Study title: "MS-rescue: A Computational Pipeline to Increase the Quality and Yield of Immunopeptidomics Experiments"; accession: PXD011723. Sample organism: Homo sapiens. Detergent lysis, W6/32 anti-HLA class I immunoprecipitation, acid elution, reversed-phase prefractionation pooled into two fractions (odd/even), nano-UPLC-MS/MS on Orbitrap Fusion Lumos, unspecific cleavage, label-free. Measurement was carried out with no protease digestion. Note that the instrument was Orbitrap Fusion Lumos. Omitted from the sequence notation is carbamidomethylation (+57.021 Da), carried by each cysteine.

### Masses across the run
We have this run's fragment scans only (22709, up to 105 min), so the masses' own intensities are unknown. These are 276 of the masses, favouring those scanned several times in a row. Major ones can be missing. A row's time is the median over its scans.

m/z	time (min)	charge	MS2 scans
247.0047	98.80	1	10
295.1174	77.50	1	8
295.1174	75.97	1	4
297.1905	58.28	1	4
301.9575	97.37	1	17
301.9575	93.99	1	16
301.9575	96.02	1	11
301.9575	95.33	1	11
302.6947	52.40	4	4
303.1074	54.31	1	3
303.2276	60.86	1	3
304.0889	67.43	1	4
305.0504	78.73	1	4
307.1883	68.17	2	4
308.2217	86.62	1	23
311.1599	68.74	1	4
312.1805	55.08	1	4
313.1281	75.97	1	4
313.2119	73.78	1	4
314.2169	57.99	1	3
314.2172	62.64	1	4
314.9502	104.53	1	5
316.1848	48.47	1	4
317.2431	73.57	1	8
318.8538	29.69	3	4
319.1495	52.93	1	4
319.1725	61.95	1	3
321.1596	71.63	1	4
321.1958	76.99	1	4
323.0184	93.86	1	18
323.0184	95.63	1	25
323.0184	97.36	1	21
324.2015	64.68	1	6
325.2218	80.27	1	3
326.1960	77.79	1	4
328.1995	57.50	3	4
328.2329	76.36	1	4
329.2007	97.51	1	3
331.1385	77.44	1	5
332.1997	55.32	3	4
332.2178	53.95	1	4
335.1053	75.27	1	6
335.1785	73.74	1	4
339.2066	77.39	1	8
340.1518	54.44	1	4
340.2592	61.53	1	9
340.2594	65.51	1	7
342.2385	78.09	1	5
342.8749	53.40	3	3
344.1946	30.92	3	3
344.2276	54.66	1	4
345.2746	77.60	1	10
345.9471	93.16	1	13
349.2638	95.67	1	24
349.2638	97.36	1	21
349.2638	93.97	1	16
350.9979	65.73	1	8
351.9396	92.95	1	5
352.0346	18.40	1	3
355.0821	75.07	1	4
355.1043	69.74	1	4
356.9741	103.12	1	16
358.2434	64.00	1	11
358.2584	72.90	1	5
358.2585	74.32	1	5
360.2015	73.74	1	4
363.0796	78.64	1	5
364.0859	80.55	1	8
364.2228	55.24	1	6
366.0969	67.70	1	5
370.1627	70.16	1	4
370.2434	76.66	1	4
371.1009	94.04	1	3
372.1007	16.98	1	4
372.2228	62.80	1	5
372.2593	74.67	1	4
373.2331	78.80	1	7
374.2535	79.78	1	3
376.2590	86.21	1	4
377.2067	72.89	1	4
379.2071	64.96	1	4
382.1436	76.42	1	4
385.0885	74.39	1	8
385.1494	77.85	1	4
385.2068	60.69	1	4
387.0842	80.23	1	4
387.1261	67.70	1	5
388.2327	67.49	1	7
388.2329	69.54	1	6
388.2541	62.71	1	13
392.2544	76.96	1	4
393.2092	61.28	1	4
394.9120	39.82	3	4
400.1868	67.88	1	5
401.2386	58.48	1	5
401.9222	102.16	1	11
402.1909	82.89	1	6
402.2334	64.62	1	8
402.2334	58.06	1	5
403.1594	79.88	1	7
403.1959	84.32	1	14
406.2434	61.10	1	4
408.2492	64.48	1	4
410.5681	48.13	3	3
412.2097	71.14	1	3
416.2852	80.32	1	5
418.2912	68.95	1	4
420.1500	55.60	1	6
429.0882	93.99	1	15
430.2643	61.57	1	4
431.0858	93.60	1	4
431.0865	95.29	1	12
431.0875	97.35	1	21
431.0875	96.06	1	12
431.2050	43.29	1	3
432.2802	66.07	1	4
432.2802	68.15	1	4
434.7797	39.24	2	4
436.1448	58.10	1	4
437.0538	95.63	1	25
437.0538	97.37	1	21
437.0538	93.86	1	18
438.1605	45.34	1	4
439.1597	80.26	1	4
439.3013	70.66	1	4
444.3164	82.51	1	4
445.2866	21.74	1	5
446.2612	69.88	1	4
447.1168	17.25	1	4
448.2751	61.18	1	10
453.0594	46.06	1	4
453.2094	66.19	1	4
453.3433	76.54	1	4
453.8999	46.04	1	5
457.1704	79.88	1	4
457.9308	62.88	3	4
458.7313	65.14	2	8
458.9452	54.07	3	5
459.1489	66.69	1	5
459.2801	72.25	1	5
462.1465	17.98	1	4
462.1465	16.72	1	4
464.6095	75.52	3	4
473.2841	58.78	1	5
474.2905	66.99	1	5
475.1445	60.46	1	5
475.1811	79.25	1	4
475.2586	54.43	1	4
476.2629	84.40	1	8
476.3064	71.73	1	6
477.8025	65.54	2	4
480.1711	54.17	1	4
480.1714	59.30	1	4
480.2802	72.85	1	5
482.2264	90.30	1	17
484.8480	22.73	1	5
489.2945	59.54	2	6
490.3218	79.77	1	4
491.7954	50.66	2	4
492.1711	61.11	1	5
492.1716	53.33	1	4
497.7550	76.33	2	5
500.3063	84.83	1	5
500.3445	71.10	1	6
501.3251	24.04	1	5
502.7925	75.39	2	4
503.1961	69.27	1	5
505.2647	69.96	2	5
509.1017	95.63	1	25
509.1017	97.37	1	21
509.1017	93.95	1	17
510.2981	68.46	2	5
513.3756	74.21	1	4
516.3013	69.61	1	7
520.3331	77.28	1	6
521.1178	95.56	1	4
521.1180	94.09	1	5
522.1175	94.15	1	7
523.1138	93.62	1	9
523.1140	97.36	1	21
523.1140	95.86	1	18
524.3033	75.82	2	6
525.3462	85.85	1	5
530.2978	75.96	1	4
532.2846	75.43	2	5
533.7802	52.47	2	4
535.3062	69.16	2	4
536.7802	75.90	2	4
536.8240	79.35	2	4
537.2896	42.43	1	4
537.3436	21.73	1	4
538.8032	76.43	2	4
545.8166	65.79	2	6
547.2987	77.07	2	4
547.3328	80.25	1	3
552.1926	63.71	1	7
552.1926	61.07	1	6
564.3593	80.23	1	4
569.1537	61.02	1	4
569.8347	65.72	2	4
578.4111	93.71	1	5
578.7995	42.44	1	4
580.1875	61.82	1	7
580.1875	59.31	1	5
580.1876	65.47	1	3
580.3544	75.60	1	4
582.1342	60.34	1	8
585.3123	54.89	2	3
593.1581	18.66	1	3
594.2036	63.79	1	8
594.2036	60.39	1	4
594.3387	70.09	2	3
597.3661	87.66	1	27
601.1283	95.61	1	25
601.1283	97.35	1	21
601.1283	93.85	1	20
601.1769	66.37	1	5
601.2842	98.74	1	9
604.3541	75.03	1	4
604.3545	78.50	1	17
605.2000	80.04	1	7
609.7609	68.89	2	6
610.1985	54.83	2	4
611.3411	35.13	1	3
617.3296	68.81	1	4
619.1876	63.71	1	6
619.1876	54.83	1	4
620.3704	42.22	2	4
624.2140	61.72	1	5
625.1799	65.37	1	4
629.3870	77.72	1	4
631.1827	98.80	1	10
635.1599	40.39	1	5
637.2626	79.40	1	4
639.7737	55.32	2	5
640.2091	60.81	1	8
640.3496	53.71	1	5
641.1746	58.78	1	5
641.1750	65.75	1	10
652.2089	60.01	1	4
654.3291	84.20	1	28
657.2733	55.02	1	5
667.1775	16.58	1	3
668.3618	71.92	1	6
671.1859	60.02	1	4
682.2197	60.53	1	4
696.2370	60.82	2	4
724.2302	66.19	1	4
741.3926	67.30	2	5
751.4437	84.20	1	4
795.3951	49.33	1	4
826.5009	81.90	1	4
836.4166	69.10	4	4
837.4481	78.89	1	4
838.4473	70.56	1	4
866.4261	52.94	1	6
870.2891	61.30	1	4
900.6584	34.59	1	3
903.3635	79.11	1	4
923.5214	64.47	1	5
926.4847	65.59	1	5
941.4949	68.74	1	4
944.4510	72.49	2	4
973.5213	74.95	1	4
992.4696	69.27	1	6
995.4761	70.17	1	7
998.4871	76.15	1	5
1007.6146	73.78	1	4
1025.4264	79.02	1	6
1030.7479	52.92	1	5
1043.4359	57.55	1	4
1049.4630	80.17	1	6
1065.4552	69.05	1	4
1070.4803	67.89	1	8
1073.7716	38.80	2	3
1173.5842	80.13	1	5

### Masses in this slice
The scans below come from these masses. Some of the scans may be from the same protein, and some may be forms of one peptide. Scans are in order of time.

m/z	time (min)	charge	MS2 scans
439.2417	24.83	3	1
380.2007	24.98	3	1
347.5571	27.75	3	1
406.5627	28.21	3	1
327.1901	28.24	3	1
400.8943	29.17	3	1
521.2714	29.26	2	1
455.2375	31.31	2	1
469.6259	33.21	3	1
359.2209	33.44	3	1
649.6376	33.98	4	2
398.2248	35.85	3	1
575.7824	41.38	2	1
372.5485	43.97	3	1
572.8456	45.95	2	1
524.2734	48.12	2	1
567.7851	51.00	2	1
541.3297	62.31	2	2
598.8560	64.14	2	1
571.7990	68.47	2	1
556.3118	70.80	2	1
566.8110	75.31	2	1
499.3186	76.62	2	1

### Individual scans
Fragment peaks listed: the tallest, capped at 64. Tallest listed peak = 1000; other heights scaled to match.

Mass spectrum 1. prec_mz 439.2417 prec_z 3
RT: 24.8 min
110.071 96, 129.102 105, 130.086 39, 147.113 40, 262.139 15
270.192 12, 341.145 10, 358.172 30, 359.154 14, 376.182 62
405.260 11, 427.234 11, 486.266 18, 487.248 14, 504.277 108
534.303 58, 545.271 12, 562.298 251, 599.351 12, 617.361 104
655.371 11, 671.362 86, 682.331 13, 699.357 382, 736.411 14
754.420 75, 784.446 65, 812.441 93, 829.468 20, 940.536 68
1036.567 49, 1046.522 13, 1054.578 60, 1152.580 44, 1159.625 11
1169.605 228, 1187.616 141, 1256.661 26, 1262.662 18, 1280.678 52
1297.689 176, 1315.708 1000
Best match: RLYEHIKNDK (very high, 99%)
Protein: E3 ubiquitin-protein ligase MARCHF6 (MARCHF6, O60337)
Ion assignments: parent (1315.71); b5 (699.36); b4 (562.30); b9 (1169.61); y4 (504.28); y1-H2O (129.10); y5 (617.36); imm. H (110.07); b6 (812.44); a5 (671.36); y6 (754.42); b7 (940.54); a6 (784.45); y3 (376.18); b8 (1054.58); a4 (534.30); b8-H2O (1036.57); b9-NH3 (1152.58); y1 (147.11); y1-NH3 (130.09); y3-H2O (358.17); y4-H2O (486.27); y2 (262.14); y3-NH3 (359.15); y6-H2O (736.41); y4-NH3 (487.25); y8 (1046.52); b5-NH3 (682.33); y5-H2O (599.35); b4-NH3 (545.27); b2 (270.19); a3 (405.26)

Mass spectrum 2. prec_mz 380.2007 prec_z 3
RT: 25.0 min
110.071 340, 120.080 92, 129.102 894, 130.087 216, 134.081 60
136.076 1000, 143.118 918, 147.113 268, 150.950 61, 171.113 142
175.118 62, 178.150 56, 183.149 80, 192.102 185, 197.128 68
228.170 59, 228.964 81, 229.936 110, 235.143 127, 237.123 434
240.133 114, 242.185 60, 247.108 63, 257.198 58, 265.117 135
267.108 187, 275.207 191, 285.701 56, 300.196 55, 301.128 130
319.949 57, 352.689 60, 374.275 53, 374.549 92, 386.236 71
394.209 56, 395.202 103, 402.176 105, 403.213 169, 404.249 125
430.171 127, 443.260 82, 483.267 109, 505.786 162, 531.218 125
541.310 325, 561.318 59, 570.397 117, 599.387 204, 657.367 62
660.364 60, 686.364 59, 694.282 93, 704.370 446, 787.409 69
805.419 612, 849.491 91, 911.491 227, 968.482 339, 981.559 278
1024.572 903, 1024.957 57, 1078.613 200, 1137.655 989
Best match: AVYTYHEKK (very high, 99%)
Protein: Nitric oxide synthase-interacting protein (NOSIP, Q9Y314)
Ion assignments: imm. Y (136.08); a2 (143.12); y1-H2O (129.10); y6 (805.42); y5 (704.37); int. YT-CO (237.12); imm. H (110.07); y7 (968.48); y4 (541.31); y1 (147.11); y1-NH3 (130.09); y2 (275.21); int. HE (267.11); y6²⁺ (403.21); b2 (171.11); int. YT (265.12); int. YH (301.13); int. YHE (430.17); y3 (404.25); int. TYHE (531.22); int. TYH (402.18); int. HEK (395.20); y3-H2O (386.24); y6-H2O (787.41); int. YT-H2O (247.11); y5²⁺ (352.69); y5-H2O (686.36); y2-H2O (257.20); y6-H2O²⁺ (394.21)

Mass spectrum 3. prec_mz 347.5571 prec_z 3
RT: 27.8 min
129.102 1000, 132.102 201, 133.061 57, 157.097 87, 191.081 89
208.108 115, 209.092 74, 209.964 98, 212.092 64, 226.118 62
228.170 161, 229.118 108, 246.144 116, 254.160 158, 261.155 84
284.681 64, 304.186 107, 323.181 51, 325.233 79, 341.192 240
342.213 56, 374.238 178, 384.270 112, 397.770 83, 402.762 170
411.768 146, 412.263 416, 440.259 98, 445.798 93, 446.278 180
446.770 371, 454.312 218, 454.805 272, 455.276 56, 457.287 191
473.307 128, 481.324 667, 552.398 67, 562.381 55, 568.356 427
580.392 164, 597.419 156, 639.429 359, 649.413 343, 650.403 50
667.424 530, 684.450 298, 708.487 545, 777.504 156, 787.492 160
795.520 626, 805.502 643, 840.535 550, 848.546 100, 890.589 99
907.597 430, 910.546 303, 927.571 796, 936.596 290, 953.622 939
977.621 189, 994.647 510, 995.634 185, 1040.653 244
Best match: SPRVKVKNL (very high, 99%)
Protein: Trifunctional purine biosynthetic protein adenosine-3 (GART, P22102)
Ion assignments: y8 (953.62); int. PRVK (481.32); b7 (795.52); int. PRVKVK (708.49); b6 (667.42); b5 (568.36); a4 (412.26); b8-NH3²⁺ (446.77); a6 (639.43); b6-H2O (649.41); y8-NH3 (936.60); parent (1040.65); b3 (341.19); y1 (132.10); b8-H2O²⁺ (446.28); y3 (374.24); int. PRVKV (580.39); b7-H2O (777.50); y4 (473.31); y2 (246.14); int. RVK (384.27); y2-NH3 (229.12); b4 (440.26); a2 (157.10); b5²⁺ (284.68); int. VKN (342.21); b3-H2O (323.18); b6-NH3 (650.40)

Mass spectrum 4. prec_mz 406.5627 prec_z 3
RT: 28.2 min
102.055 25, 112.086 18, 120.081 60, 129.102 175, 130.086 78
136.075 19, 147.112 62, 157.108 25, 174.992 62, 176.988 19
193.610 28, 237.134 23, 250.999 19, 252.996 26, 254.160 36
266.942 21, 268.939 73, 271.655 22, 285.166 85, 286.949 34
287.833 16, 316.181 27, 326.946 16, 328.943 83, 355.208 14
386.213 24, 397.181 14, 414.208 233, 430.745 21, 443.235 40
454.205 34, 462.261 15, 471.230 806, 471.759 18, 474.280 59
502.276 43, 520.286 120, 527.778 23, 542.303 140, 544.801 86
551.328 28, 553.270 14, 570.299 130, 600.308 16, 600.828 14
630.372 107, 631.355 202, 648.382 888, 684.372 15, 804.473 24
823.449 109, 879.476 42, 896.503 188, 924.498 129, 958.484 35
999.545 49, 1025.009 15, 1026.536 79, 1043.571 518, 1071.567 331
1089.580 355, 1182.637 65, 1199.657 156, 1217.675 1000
Best match: RQEGVPRTFK (very high, 99%)
Protein: Transcription initiation factor IIB (GTF2B, Q00403)
Ion assignments: parent (1217.68); y5 (648.38); b4 (471.23); a9 (1043.57); b9 (1071.57); b3 (414.21); y5-NH3 (631.36); a8 (896.50); y1-H2O (129.10); a5 (542.30); b5 (570.30); b8 (924.50); b7 (823.45); y5-H2O (630.37); b2 (285.17); y1-NH3 (130.09); y1 (147.11); imm. F (120.08); int. PRTF (502.28); a4 (443.24); int. PR (254.16); b4-NH3 (454.21); y4 (551.33); y5-NH3²⁺ (316.18); imm. E (102.06); y7 (804.47); a3 (386.21); b9-NH3²⁺ (527.78); imm. R-NH3 (112.09); b5-NH3 (553.27); int. PRT (355.21); b3-NH3 (397.18)

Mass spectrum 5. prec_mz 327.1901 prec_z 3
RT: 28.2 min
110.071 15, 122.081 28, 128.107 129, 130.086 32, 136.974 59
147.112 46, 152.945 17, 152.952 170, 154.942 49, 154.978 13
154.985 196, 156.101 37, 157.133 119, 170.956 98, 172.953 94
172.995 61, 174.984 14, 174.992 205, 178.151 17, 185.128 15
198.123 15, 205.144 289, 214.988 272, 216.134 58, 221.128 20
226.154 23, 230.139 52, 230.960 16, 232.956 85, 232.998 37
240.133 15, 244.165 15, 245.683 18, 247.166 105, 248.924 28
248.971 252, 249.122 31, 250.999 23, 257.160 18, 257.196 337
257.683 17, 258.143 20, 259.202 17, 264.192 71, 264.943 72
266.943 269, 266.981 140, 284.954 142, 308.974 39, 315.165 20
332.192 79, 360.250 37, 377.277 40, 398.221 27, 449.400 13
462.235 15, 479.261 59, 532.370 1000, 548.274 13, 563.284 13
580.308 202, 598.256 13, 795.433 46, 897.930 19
Best match: ALSKTFGQK (high, 90%)
Protein: SWI/SNF-related matrix-associated actin-dependent regulator of chromatin subfamily B member 1 (SMARCB1, Q12824)
Ion assignments: y5 (580.31); a2 (157.13); y3 (332.19); y4 (479.26); y1 (147.11); y7 (795.43); y1-NH3 (130.09); y7²⁺ (398.22); y2-NH3 (258.14); y3-NH3 (315.17); y2-H2O (257.16); b2 (185.13); y4²⁺ (240.13); a3 (244.17); y4-NH3 (462.24); y5-NH3 (563.28)

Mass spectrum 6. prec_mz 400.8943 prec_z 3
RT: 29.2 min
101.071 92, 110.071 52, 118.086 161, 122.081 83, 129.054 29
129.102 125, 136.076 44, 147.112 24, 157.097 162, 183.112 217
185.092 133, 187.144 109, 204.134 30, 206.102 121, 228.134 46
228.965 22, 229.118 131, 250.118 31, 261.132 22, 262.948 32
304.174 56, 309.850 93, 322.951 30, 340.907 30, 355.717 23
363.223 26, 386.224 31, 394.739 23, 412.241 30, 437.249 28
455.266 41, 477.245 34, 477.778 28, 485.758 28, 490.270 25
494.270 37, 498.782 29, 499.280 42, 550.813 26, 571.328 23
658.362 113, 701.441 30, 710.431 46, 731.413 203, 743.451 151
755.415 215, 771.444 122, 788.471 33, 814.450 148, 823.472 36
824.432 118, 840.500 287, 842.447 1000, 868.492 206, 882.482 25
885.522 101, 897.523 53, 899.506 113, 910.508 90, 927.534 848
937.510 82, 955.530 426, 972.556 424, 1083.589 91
Best match: SPSKTRGQIQV (high, 90%)
Protein: Thymidine kinase, cytosolic (TK1, P04183)
Ion assignments: b8 (842.45); a9 (927.53); b9 (955.53); a2 (157.10); y1 (118.09); a8 (814.45); b2 (185.09); y2-NH3 (229.12); b8-H2O (824.43); imm. Q (101.07); b10 (1083.59); y2-H2O (228.13)

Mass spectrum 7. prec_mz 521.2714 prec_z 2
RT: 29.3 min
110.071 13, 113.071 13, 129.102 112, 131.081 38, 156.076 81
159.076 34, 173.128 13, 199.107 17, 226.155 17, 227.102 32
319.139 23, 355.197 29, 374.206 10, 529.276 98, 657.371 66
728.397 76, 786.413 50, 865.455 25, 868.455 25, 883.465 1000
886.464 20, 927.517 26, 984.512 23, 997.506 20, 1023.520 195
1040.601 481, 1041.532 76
Best match: GTPEKPLYH (very high, 99%)
Protein: E3 ubiquitin-protein ligase MARCHF6 (MARCHF6, O60337)
Ion assignments: y7 (883.47); y4 (529.28); y1 (156.08); int. PEKPLY (728.40); parent (1041.53); y5 (657.37); y6 (786.41); a2 (131.08); b2 (159.08); int. PE (227.10); int. PEK (355.20); y7-H2O (865.46); b8-H2O (868.46); y2 (319.14); y8 (984.51); b8 (886.46); int. KP (226.16); int. TP (199.11); imm. H (110.07); int. PLY (374.21)

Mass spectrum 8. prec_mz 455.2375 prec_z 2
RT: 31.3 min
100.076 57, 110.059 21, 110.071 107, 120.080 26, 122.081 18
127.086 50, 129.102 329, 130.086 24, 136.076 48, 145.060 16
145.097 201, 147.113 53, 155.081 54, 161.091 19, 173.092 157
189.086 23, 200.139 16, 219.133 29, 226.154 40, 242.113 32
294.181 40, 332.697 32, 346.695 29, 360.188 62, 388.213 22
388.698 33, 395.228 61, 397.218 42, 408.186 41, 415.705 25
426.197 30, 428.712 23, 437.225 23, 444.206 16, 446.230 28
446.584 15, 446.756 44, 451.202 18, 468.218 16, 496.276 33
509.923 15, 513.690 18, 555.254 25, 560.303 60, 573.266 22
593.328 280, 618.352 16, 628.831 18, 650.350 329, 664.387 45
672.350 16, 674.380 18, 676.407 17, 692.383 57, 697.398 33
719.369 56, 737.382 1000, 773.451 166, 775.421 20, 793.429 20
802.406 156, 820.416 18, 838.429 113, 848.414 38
Best match: ATSGPTTFK (very high, 99%)
Protein: Zinc finger protein 512 (ZNF512, Q96ME7)
Ion assignments: y7 (737.38); y1-H2O (129.10); y6 (650.35); y5 (593.33); a2 (145.10); b2 (173.09); y8 (838.43); y7-H2O²⁺ (360.19); y3 (395.23); y7-H2O (719.37); b2-H2O (155.08); y1 (147.11); y2 (294.18); y4 (496.28); b3-H2O (242.11); parent-H2O²⁺ (446.23); imm. F (120.08); y1-NH3 (130.09); int. TS (189.09); int. TS-CO (161.09); y8-H2O (820.42); int. SG (145.06)

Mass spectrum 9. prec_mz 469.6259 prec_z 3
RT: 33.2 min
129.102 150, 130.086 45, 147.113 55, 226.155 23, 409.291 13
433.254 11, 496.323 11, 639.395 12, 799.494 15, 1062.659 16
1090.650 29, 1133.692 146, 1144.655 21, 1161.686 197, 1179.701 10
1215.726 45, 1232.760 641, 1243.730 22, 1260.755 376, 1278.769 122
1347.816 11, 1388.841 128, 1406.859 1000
Best match: RLYPLRKYAVK (very high, 99%)
Protein: Large ribosomal subunit protein uL29 (RPL35, P42766)
Ion assignments: parent (1406.86); a10 (1232.76); b10 (1260.76); b9 (1161.69); y1-H2O (129.10); a9 (1133.69); y1 (147.11); y1-NH3 (130.09); b8 (1090.65); b10-NH3 (1243.73); b9-NH3 (1144.66); a8 (1062.66); b6 (799.49); b3 (433.25)

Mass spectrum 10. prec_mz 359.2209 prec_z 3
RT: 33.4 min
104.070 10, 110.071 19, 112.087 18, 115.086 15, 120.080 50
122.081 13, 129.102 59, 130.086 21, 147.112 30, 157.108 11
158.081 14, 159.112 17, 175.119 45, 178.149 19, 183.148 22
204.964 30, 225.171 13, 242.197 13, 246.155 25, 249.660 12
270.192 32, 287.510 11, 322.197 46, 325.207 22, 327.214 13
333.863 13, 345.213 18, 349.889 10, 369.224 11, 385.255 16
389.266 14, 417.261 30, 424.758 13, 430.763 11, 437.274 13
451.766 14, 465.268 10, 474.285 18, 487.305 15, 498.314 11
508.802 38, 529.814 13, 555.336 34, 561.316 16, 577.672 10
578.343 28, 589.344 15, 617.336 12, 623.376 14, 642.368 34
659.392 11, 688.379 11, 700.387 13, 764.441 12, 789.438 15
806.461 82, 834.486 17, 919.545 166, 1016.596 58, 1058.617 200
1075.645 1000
Best match: RLFSVARAR (very high, 99%)
Protein: 3'-5' exoribonuclease HELZ2 (HELZ2, Q9BYK8)
Ion assignments: parent (1075.65); y8 (919.55); y7 (806.46); imm. F (120.08); y1 (175.12); y5-NH3 (555.34); y6-NH3 (642.37); b2 (270.19); b3 (417.26); y2 (246.16); imm. R-NH3 (112.09); y7-NH3 (789.44); a3 (389.27); y8-NH3²⁺ (451.77); int. VAR (327.21); a2 (242.20); y6 (659.39); y1-H2O (157.11)

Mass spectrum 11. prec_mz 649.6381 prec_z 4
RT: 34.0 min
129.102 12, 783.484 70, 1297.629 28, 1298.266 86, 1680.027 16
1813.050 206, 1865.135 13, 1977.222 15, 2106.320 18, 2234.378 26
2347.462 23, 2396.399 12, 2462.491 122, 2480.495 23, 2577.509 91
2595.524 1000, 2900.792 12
Best match: AKIKARDLRGKKKEELLKQLDD (high, 90%)
Protein: Large ribosomal subunit protein uL29 (RPL35, P42766)
Ion assignments: parent (2595.52); y15 (1813.05); b21 (2462.49); parent²⁺ (1298.27); b7 (783.48); b19 (2234.38); b20 (2347.46); b18 (2106.32); b16 (1865.14); y20 (2396.40)

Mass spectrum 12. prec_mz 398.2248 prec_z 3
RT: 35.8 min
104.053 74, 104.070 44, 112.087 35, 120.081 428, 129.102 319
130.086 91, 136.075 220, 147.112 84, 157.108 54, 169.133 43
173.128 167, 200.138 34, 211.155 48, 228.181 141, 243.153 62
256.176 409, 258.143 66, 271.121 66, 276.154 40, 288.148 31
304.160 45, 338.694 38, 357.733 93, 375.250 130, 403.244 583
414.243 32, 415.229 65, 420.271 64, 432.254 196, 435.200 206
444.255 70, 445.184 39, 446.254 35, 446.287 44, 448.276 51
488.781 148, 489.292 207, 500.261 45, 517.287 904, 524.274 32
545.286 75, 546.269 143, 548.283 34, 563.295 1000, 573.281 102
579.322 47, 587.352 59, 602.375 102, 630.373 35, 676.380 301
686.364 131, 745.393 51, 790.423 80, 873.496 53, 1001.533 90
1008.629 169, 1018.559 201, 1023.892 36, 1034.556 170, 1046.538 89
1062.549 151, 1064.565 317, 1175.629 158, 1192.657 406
Best match: RVFNIMREK (very high, 99%)
Protein: Eukaryotic translation initiation factor 2 subunit 2 (EIF2S2, P20042)
Ion assignments: y4 (563.30); b4 (517.29); b3 (403.24); b2-NH3²⁺ (120.08); b2 (256.18); parent (1192.66); y1-H2O (129.10); y5 (676.38); a4 (489.29); y3 (432.25); y4-NH3 (546.27); a2 (228.18); a3 (375.25); a5 (602.38); y1-NH3 (130.09); y1 (147.11); y6 (790.42); y4-H2O (545.29); imm. M (104.05); y2-H2O (258.14); y3-NH3 (415.23); b4-NH3 (500.26); y2 (276.15); y5²⁺ (338.69); imm. R-NH3 (112.09); b5 (630.37); y3-H2O (414.24); int. MR (288.15)

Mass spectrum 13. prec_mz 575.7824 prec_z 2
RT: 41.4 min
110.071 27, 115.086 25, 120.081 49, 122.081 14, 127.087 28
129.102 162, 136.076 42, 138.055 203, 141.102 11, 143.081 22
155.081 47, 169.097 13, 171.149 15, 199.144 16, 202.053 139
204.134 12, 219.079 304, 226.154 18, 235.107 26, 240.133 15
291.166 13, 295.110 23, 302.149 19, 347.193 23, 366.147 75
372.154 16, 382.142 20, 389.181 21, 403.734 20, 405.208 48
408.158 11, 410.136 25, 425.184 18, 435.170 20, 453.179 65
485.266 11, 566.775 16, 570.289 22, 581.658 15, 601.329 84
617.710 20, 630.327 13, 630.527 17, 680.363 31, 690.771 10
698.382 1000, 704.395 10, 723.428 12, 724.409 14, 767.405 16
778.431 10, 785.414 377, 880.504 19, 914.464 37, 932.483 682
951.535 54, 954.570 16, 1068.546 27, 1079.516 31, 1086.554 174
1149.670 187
Best match: AM[Oxidation]FSPPVNSGK (very high, 99%)
Protein: Transcription factor 12 (TCF12, Q99081)
Ion assignments: y7 (698.38); y9 (932.48); y8 (785.41); b2 (219.08); y1-H2O (129.10); y6 (601.33); b3 (366.15); b4 (453.18); imm. F (120.08); y4 (405.21); b2-CH4SO (155.08); y9-H2O (914.46); y10 (1079.52); int. FS (235.11); int. M[Oxidation]F (295.11); b4-CH4SO (389.18); b4-H2O (435.17); int. M[Oxidation]FS (382.14); b3-CH4SO (302.15); a4 (425.18); y8-H2O (767.41); parent-H2O²⁺ (566.78); y3 (291.17); y2 (204.13)

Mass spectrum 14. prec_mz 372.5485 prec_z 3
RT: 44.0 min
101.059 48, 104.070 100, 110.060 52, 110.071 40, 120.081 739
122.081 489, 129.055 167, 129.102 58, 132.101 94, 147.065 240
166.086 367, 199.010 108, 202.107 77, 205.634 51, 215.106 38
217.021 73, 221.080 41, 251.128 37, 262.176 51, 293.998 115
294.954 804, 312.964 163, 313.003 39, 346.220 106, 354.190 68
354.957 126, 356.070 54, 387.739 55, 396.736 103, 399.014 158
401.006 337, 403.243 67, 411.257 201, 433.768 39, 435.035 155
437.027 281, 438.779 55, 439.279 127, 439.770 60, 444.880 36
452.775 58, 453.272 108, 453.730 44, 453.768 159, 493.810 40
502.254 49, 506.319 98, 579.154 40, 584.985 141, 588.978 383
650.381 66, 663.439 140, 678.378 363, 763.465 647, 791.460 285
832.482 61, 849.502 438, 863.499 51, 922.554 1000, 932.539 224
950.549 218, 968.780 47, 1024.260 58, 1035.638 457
Best match: RPRLPATGTF (high, 90%)
Protein: Period circadian protein homolog 1 (PER1, O15534)
Ion assignments: a9 (922.55); imm. F (120.08); b8 (849.50); y1 (166.09); b9-H2O (932.54); b9 (950.55); b6²⁺ (346.22); b4-NH3 (506.32); b8-NH3 (832.48); b7-H2O²⁺ (387.74); b4²⁺ (262.18); b3²⁺ (205.63)

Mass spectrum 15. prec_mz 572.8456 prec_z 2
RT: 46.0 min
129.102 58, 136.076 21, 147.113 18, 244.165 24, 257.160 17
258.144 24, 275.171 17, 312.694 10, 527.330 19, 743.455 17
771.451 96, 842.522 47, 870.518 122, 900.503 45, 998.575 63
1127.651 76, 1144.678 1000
Best match: RILSGPFVQK (high, 95%)
Protein: Trifunctional purine biosynthetic protein adenosine-3 (GART, P22102)
Ion assignments: parent (1144.68); b8 (870.52); b7 (771.45); b9 (998.58); y1-H2O (129.10); a8 (842.52); y2-NH3 (258.14); b5 (527.33); y1 (147.11); a7 (743.46); y2-H2O (257.16); y2 (275.17); b6²⁺ (312.69)

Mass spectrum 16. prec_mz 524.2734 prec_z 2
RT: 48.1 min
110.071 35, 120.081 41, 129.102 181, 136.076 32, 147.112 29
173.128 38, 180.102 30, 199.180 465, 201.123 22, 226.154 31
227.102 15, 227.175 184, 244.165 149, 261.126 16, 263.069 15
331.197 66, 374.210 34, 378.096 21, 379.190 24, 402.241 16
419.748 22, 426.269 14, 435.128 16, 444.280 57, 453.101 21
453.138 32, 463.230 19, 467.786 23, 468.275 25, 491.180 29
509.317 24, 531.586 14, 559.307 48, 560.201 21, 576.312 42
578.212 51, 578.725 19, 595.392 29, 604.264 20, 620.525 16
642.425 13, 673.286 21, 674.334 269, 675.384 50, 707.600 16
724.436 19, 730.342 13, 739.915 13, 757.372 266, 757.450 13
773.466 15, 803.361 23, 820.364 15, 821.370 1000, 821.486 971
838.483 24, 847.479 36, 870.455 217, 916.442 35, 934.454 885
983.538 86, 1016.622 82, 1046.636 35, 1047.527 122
Best match: ILM[Oxidation]DDLSPK (very high, 99%)
Protein: PABIR family member 2 (PABIR2, Q7Z309)
Ion assignments: y7 (821.37); y8 (934.45); a2 (199.18); y6 (674.33); y7-CH4SO (757.37); y8-CH4SO (870.46); b2 (227.18); y1-H2O (129.10); y2 (244.17); y3 (331.20); y4 (444.28); y5 (559.31); int. LS-CO (173.13); y8-H2O (916.44); b3 (374.21); y2-H2O (226.15); int. LM[Oxidation]DD (491.18); y1 (147.11); y7-H2O (803.36); int. LS (201.12); int. M[Oxidation]DD (378.10); b5 (604.26); int. LM[Oxidation] (261.13); int. M[Oxidation]D (263.07); y4-H2O (426.27)

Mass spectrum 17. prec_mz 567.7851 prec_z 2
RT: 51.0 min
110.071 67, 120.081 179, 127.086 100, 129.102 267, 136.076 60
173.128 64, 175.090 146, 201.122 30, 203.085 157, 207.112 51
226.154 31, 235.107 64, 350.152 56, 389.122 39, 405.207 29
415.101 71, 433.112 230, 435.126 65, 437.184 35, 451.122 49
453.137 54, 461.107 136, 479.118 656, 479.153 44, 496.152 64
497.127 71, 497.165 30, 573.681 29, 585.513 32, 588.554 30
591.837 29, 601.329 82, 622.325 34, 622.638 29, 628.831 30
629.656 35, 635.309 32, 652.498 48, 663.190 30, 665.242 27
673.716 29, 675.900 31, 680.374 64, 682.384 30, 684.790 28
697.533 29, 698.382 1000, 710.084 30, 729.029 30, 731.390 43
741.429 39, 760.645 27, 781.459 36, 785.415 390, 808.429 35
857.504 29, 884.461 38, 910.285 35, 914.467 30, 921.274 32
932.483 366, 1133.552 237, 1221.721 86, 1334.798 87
Relative to scan 13, the neutral mass is about 15.99 Da lighter. Shared peaks include scan 13's y4, y6, y7, y8 and y9. Shifted by that mass: that scan's b2 to 203.09, b3 to 350.15, b4 to 437.18.
Best match: AMFSPPVNSGK (very high, 99%)
Protein: Transcription factor 12 (TCF12, Q99081)
Ion assignments: y7 (698.38); y8 (785.42); y9 (932.48); y1-H2O (129.10); imm. F (120.08); b2 (203.09); a2 (175.09); y6 (601.33); y7-H2O (680.37); int. FS (235.11); b3 (350.15); int. FS-CO (207.11); b4 (437.18); y9-H2O (914.47); y4 (405.21)

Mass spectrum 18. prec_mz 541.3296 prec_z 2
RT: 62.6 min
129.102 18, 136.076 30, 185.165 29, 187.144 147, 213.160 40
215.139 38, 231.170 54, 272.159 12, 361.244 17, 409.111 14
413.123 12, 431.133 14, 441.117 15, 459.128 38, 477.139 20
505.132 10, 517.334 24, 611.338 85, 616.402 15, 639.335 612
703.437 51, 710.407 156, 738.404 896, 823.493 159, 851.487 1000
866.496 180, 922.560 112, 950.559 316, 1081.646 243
Best match: FRTPHVLVL (high, 95%)
Protein: Multifunctional protein CAD (CAD, P27708)
Ion assignments: b7 (851.49); b6 (738.40); b5 (639.34); b8 (950.56); parent (1081.65); a7 (823.49); a6 (710.41); a8 (922.56); a5 (611.34); y2 (231.17); y2-H2O (213.16)

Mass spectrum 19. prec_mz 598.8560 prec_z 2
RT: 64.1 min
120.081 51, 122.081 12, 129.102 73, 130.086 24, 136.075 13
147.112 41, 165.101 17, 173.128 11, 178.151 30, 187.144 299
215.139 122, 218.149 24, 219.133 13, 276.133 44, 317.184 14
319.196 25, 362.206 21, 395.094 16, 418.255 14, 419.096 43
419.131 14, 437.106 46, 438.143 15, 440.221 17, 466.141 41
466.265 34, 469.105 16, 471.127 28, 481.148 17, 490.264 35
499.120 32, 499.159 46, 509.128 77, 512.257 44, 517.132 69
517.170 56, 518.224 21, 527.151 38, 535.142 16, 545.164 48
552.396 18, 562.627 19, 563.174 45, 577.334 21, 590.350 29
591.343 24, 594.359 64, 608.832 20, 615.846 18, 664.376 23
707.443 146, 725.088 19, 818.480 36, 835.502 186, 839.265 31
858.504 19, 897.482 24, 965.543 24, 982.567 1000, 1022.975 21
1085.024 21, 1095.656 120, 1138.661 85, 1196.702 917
Best match: TLFQLKFTAK (very high, 99%)
Protein: Charged multivesicular body protein 1a (CHMP1A, Q9HD42)
Ion assignments: y8 (982.57); parent (1196.70); a2 (187.14); y7 (835.50); y6 (707.44); b2 (215.14); y9 (1095.66); y1-H2O (129.10); y5 (594.36); imm. F (120.08); int. FQ (276.13); y1 (147.11); y7-NH3 (818.48); b4 (490.26); y4 (466.27); y3 (319.20); y8-NH3 (965.54); y1-NH3 (130.09); y2 (218.15); y5-NH3 (577.33); b3 (362.21); y7²⁺ (418.26)

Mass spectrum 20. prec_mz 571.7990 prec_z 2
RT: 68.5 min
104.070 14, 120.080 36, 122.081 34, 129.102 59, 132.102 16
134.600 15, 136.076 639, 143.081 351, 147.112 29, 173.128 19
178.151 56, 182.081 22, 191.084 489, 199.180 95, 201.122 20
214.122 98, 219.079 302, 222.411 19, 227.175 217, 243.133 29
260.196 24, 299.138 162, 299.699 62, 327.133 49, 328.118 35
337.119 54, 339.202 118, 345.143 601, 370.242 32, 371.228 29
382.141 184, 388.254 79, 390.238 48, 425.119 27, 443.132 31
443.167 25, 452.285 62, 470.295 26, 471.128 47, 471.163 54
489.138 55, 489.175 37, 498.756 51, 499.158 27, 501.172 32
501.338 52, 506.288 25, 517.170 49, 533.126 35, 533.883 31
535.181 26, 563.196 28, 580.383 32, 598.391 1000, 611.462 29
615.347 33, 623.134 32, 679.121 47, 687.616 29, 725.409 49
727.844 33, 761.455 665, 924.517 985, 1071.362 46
Best match: SMYYPLQLK (very high, 99%)
Protein: Glucoside xylosyltransferase 2 (GXYLT2, A0PJZ3)
Ion assignments: y5 (598.39); y7 (924.52); y6 (761.46); imm. Y (136.08); a2 (191.08); b2 (219.08); b3 (382.14); int. YY-CO (299.14); int. PLQ (339.20); y3 (388.25); int. PLQL (452.29); y5²⁺ (299.70); y1-H2O (129.10); y4 (501.34); int. YY (327.13); y3-H2O (370.24); y3-NH3 (371.23); y1 (147.11); y2 (260.20)

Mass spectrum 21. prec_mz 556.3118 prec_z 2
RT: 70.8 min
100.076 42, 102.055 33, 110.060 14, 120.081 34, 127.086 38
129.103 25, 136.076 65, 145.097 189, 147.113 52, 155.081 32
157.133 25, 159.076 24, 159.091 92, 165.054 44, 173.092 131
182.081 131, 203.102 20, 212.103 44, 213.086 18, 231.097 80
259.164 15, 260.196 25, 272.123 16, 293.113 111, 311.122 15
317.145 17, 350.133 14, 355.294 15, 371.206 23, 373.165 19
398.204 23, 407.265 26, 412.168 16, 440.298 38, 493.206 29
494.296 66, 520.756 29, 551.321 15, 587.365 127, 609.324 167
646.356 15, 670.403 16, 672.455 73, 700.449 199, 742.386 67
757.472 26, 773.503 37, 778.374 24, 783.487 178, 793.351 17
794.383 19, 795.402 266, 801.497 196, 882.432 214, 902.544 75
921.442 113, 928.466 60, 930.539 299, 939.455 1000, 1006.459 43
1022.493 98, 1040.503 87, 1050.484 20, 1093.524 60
Best match: ARVIFITEY (very high, 99%)
Protein: Nuclear receptor-binding protein 2 (NRBP2, Q9NSY0) (or a close relative)
Ion assignments: b8 (930.54); b6 (700.45); b7 (801.50); b7-H2O (783.49); y1 (182.08); b5 (587.37); y2-H2O (293.11); a8 (902.54); a6 (672.46); imm. Y (136.08); b4 (440.30); a7 (773.50); imm. F (120.08); imm. E (102.06); y3 (412.17); y2 (311.12)
Likely interfering peptide: ATGSWDSFLK, charge 2, m/z 556.27; its peaks: y1 (147.11); b2 (173.09); y2 (260.20); b4 (317.15); y3 (407.27); y4 (494.30); y5 (609.32); y6 (795.40); y7 (882.43); y8 (939.46); y9 (1040.50)

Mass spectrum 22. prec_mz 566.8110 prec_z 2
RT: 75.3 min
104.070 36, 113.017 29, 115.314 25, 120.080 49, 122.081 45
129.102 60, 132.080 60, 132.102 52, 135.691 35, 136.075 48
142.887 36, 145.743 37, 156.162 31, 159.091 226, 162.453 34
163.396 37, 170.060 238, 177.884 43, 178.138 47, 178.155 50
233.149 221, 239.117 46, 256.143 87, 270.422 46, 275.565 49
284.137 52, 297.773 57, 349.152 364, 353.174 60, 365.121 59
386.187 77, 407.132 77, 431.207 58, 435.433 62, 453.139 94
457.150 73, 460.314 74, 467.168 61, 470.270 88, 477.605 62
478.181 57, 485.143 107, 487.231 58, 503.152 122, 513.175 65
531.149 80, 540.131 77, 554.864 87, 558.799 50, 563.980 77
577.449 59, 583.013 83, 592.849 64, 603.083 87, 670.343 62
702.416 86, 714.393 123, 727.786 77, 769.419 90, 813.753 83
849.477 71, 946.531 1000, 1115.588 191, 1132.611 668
Best match: WPFNQKVTL (very high, 99%)
Protein: TNF receptor-associated factor 2 (TRAF2, Q12933)
Ion assignments: y8 (946.53); parent (1132.61); imm. W (159.09); y2 (233.15); int. PFNQKV (714.39); int. NQKV (470.27); a2 (256.14); y6 (702.42); y4 (460.31); y7 (849.48); int. PFNQ (487.23); b3 (431.21); y1 (132.10); b2 (284.14); imm. F (120.08)

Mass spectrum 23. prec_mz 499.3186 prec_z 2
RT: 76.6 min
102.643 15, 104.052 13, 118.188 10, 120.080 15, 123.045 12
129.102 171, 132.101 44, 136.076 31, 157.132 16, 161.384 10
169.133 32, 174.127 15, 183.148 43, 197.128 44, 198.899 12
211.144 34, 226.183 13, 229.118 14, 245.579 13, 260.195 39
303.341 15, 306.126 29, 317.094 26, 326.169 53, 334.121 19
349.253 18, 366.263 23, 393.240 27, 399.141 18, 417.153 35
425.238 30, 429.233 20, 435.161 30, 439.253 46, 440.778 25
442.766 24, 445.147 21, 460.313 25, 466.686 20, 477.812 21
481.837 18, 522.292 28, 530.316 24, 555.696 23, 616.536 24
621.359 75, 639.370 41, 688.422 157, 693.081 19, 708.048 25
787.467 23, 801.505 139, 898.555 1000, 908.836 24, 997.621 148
Best match: VPIDITVKL (very high, 99%)
Protein: General transcription factor 3C polypeptide 3 (GTF3C3, Q9Y5Q9)
Ion assignments: y8 (898.56); y6 (688.42); parent (997.62); y7 (801.51); b6-H2O (621.36); int. PID (326.17); int. PIDI (439.25); b2 (197.13); y1 (132.10); int. PI-CO (183.15); b6 (639.37); y2 (260.20); int. PI (211.14); a2 (169.13); b4 (425.24); y4 (460.31); y8-H2O²⁺ (440.78); int. DITV (429.23); int. ID (229.12)

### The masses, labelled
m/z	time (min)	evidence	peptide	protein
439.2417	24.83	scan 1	RLYEHIKNDK	MARCHF6
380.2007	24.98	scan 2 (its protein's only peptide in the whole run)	AVYTYHEKK	NOSIP (rests on one peptide)
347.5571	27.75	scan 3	SPRVKVKNL	GART
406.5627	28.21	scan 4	RQEGVPRTFK	GTF2B
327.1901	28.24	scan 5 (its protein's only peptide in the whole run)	ALSKTFGQK	SMARCB1 (rests on one peptide)
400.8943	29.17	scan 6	SPSKTRGQIQV	TK1
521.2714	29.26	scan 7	GTPEKPLYH	MARCHF6
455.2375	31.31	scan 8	ATSGPTTFK	ZNF512
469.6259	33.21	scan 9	RLYPLRKYAVK	RPL35
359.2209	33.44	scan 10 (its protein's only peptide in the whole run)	RLFSVARAR	HELZ2 (rests on one peptide)
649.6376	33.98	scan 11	AKIKARDLRGKKKEELLKQLDD	RPL35
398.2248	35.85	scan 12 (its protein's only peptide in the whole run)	RVFNIMREK	EIF2S2 (rests on one peptide)
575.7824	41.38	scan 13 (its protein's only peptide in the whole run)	AM[Oxidation]FSPPVNSGK	TCF12 (rests on one peptide)
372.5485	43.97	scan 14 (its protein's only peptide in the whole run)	RPRLPATGTF	PER1 (rests on one peptide)
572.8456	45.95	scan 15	RILSGPFVQK	GART
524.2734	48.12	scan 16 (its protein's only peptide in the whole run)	ILM[Oxidation]DDLSPK	PABIR2 (rests on one peptide)
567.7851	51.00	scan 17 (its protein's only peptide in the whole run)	AMFSPPVNSGK	TCF12 (rests on one peptide)
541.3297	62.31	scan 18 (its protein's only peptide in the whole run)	FRTPHVLVL	CAD (rests on one peptide)
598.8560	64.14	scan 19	TLFQLKFTAK	CHMP1A
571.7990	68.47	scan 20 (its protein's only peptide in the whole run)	SMYYPLQLK	GXYLT2 (rests on one peptide)
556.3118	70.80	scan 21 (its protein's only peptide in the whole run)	ARVIFITEY	NRBP2 (or a close relative) (rests on one peptide)
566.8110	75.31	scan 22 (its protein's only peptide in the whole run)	WPFNQKVTL	TRAF2 (rests on one peptide)
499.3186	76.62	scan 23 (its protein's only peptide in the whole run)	VPIDITVKL	GTF3C3 (rests on one peptide)

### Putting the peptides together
- Scans 1 and 7: 2 peptides of E3 ubiquitin-protein ligase MARCHF6 (MARCHF6, O60337). These scans cover residues 16-24 and 872-881 of its 910 residues.
- Scans 3 and 15: 2 peptides of Trifunctional purine biosynthetic protein adenosine-3 (GART, P22102). These scans cover residues 773-781 and 897-906 of its 1010 residues.
- Scans 9 and 11: 2 peptides of Large ribosomal subunit protein uL29 (RPL35, P42766). These scans cover residues 2-23 and 112-122 of its 123 residues.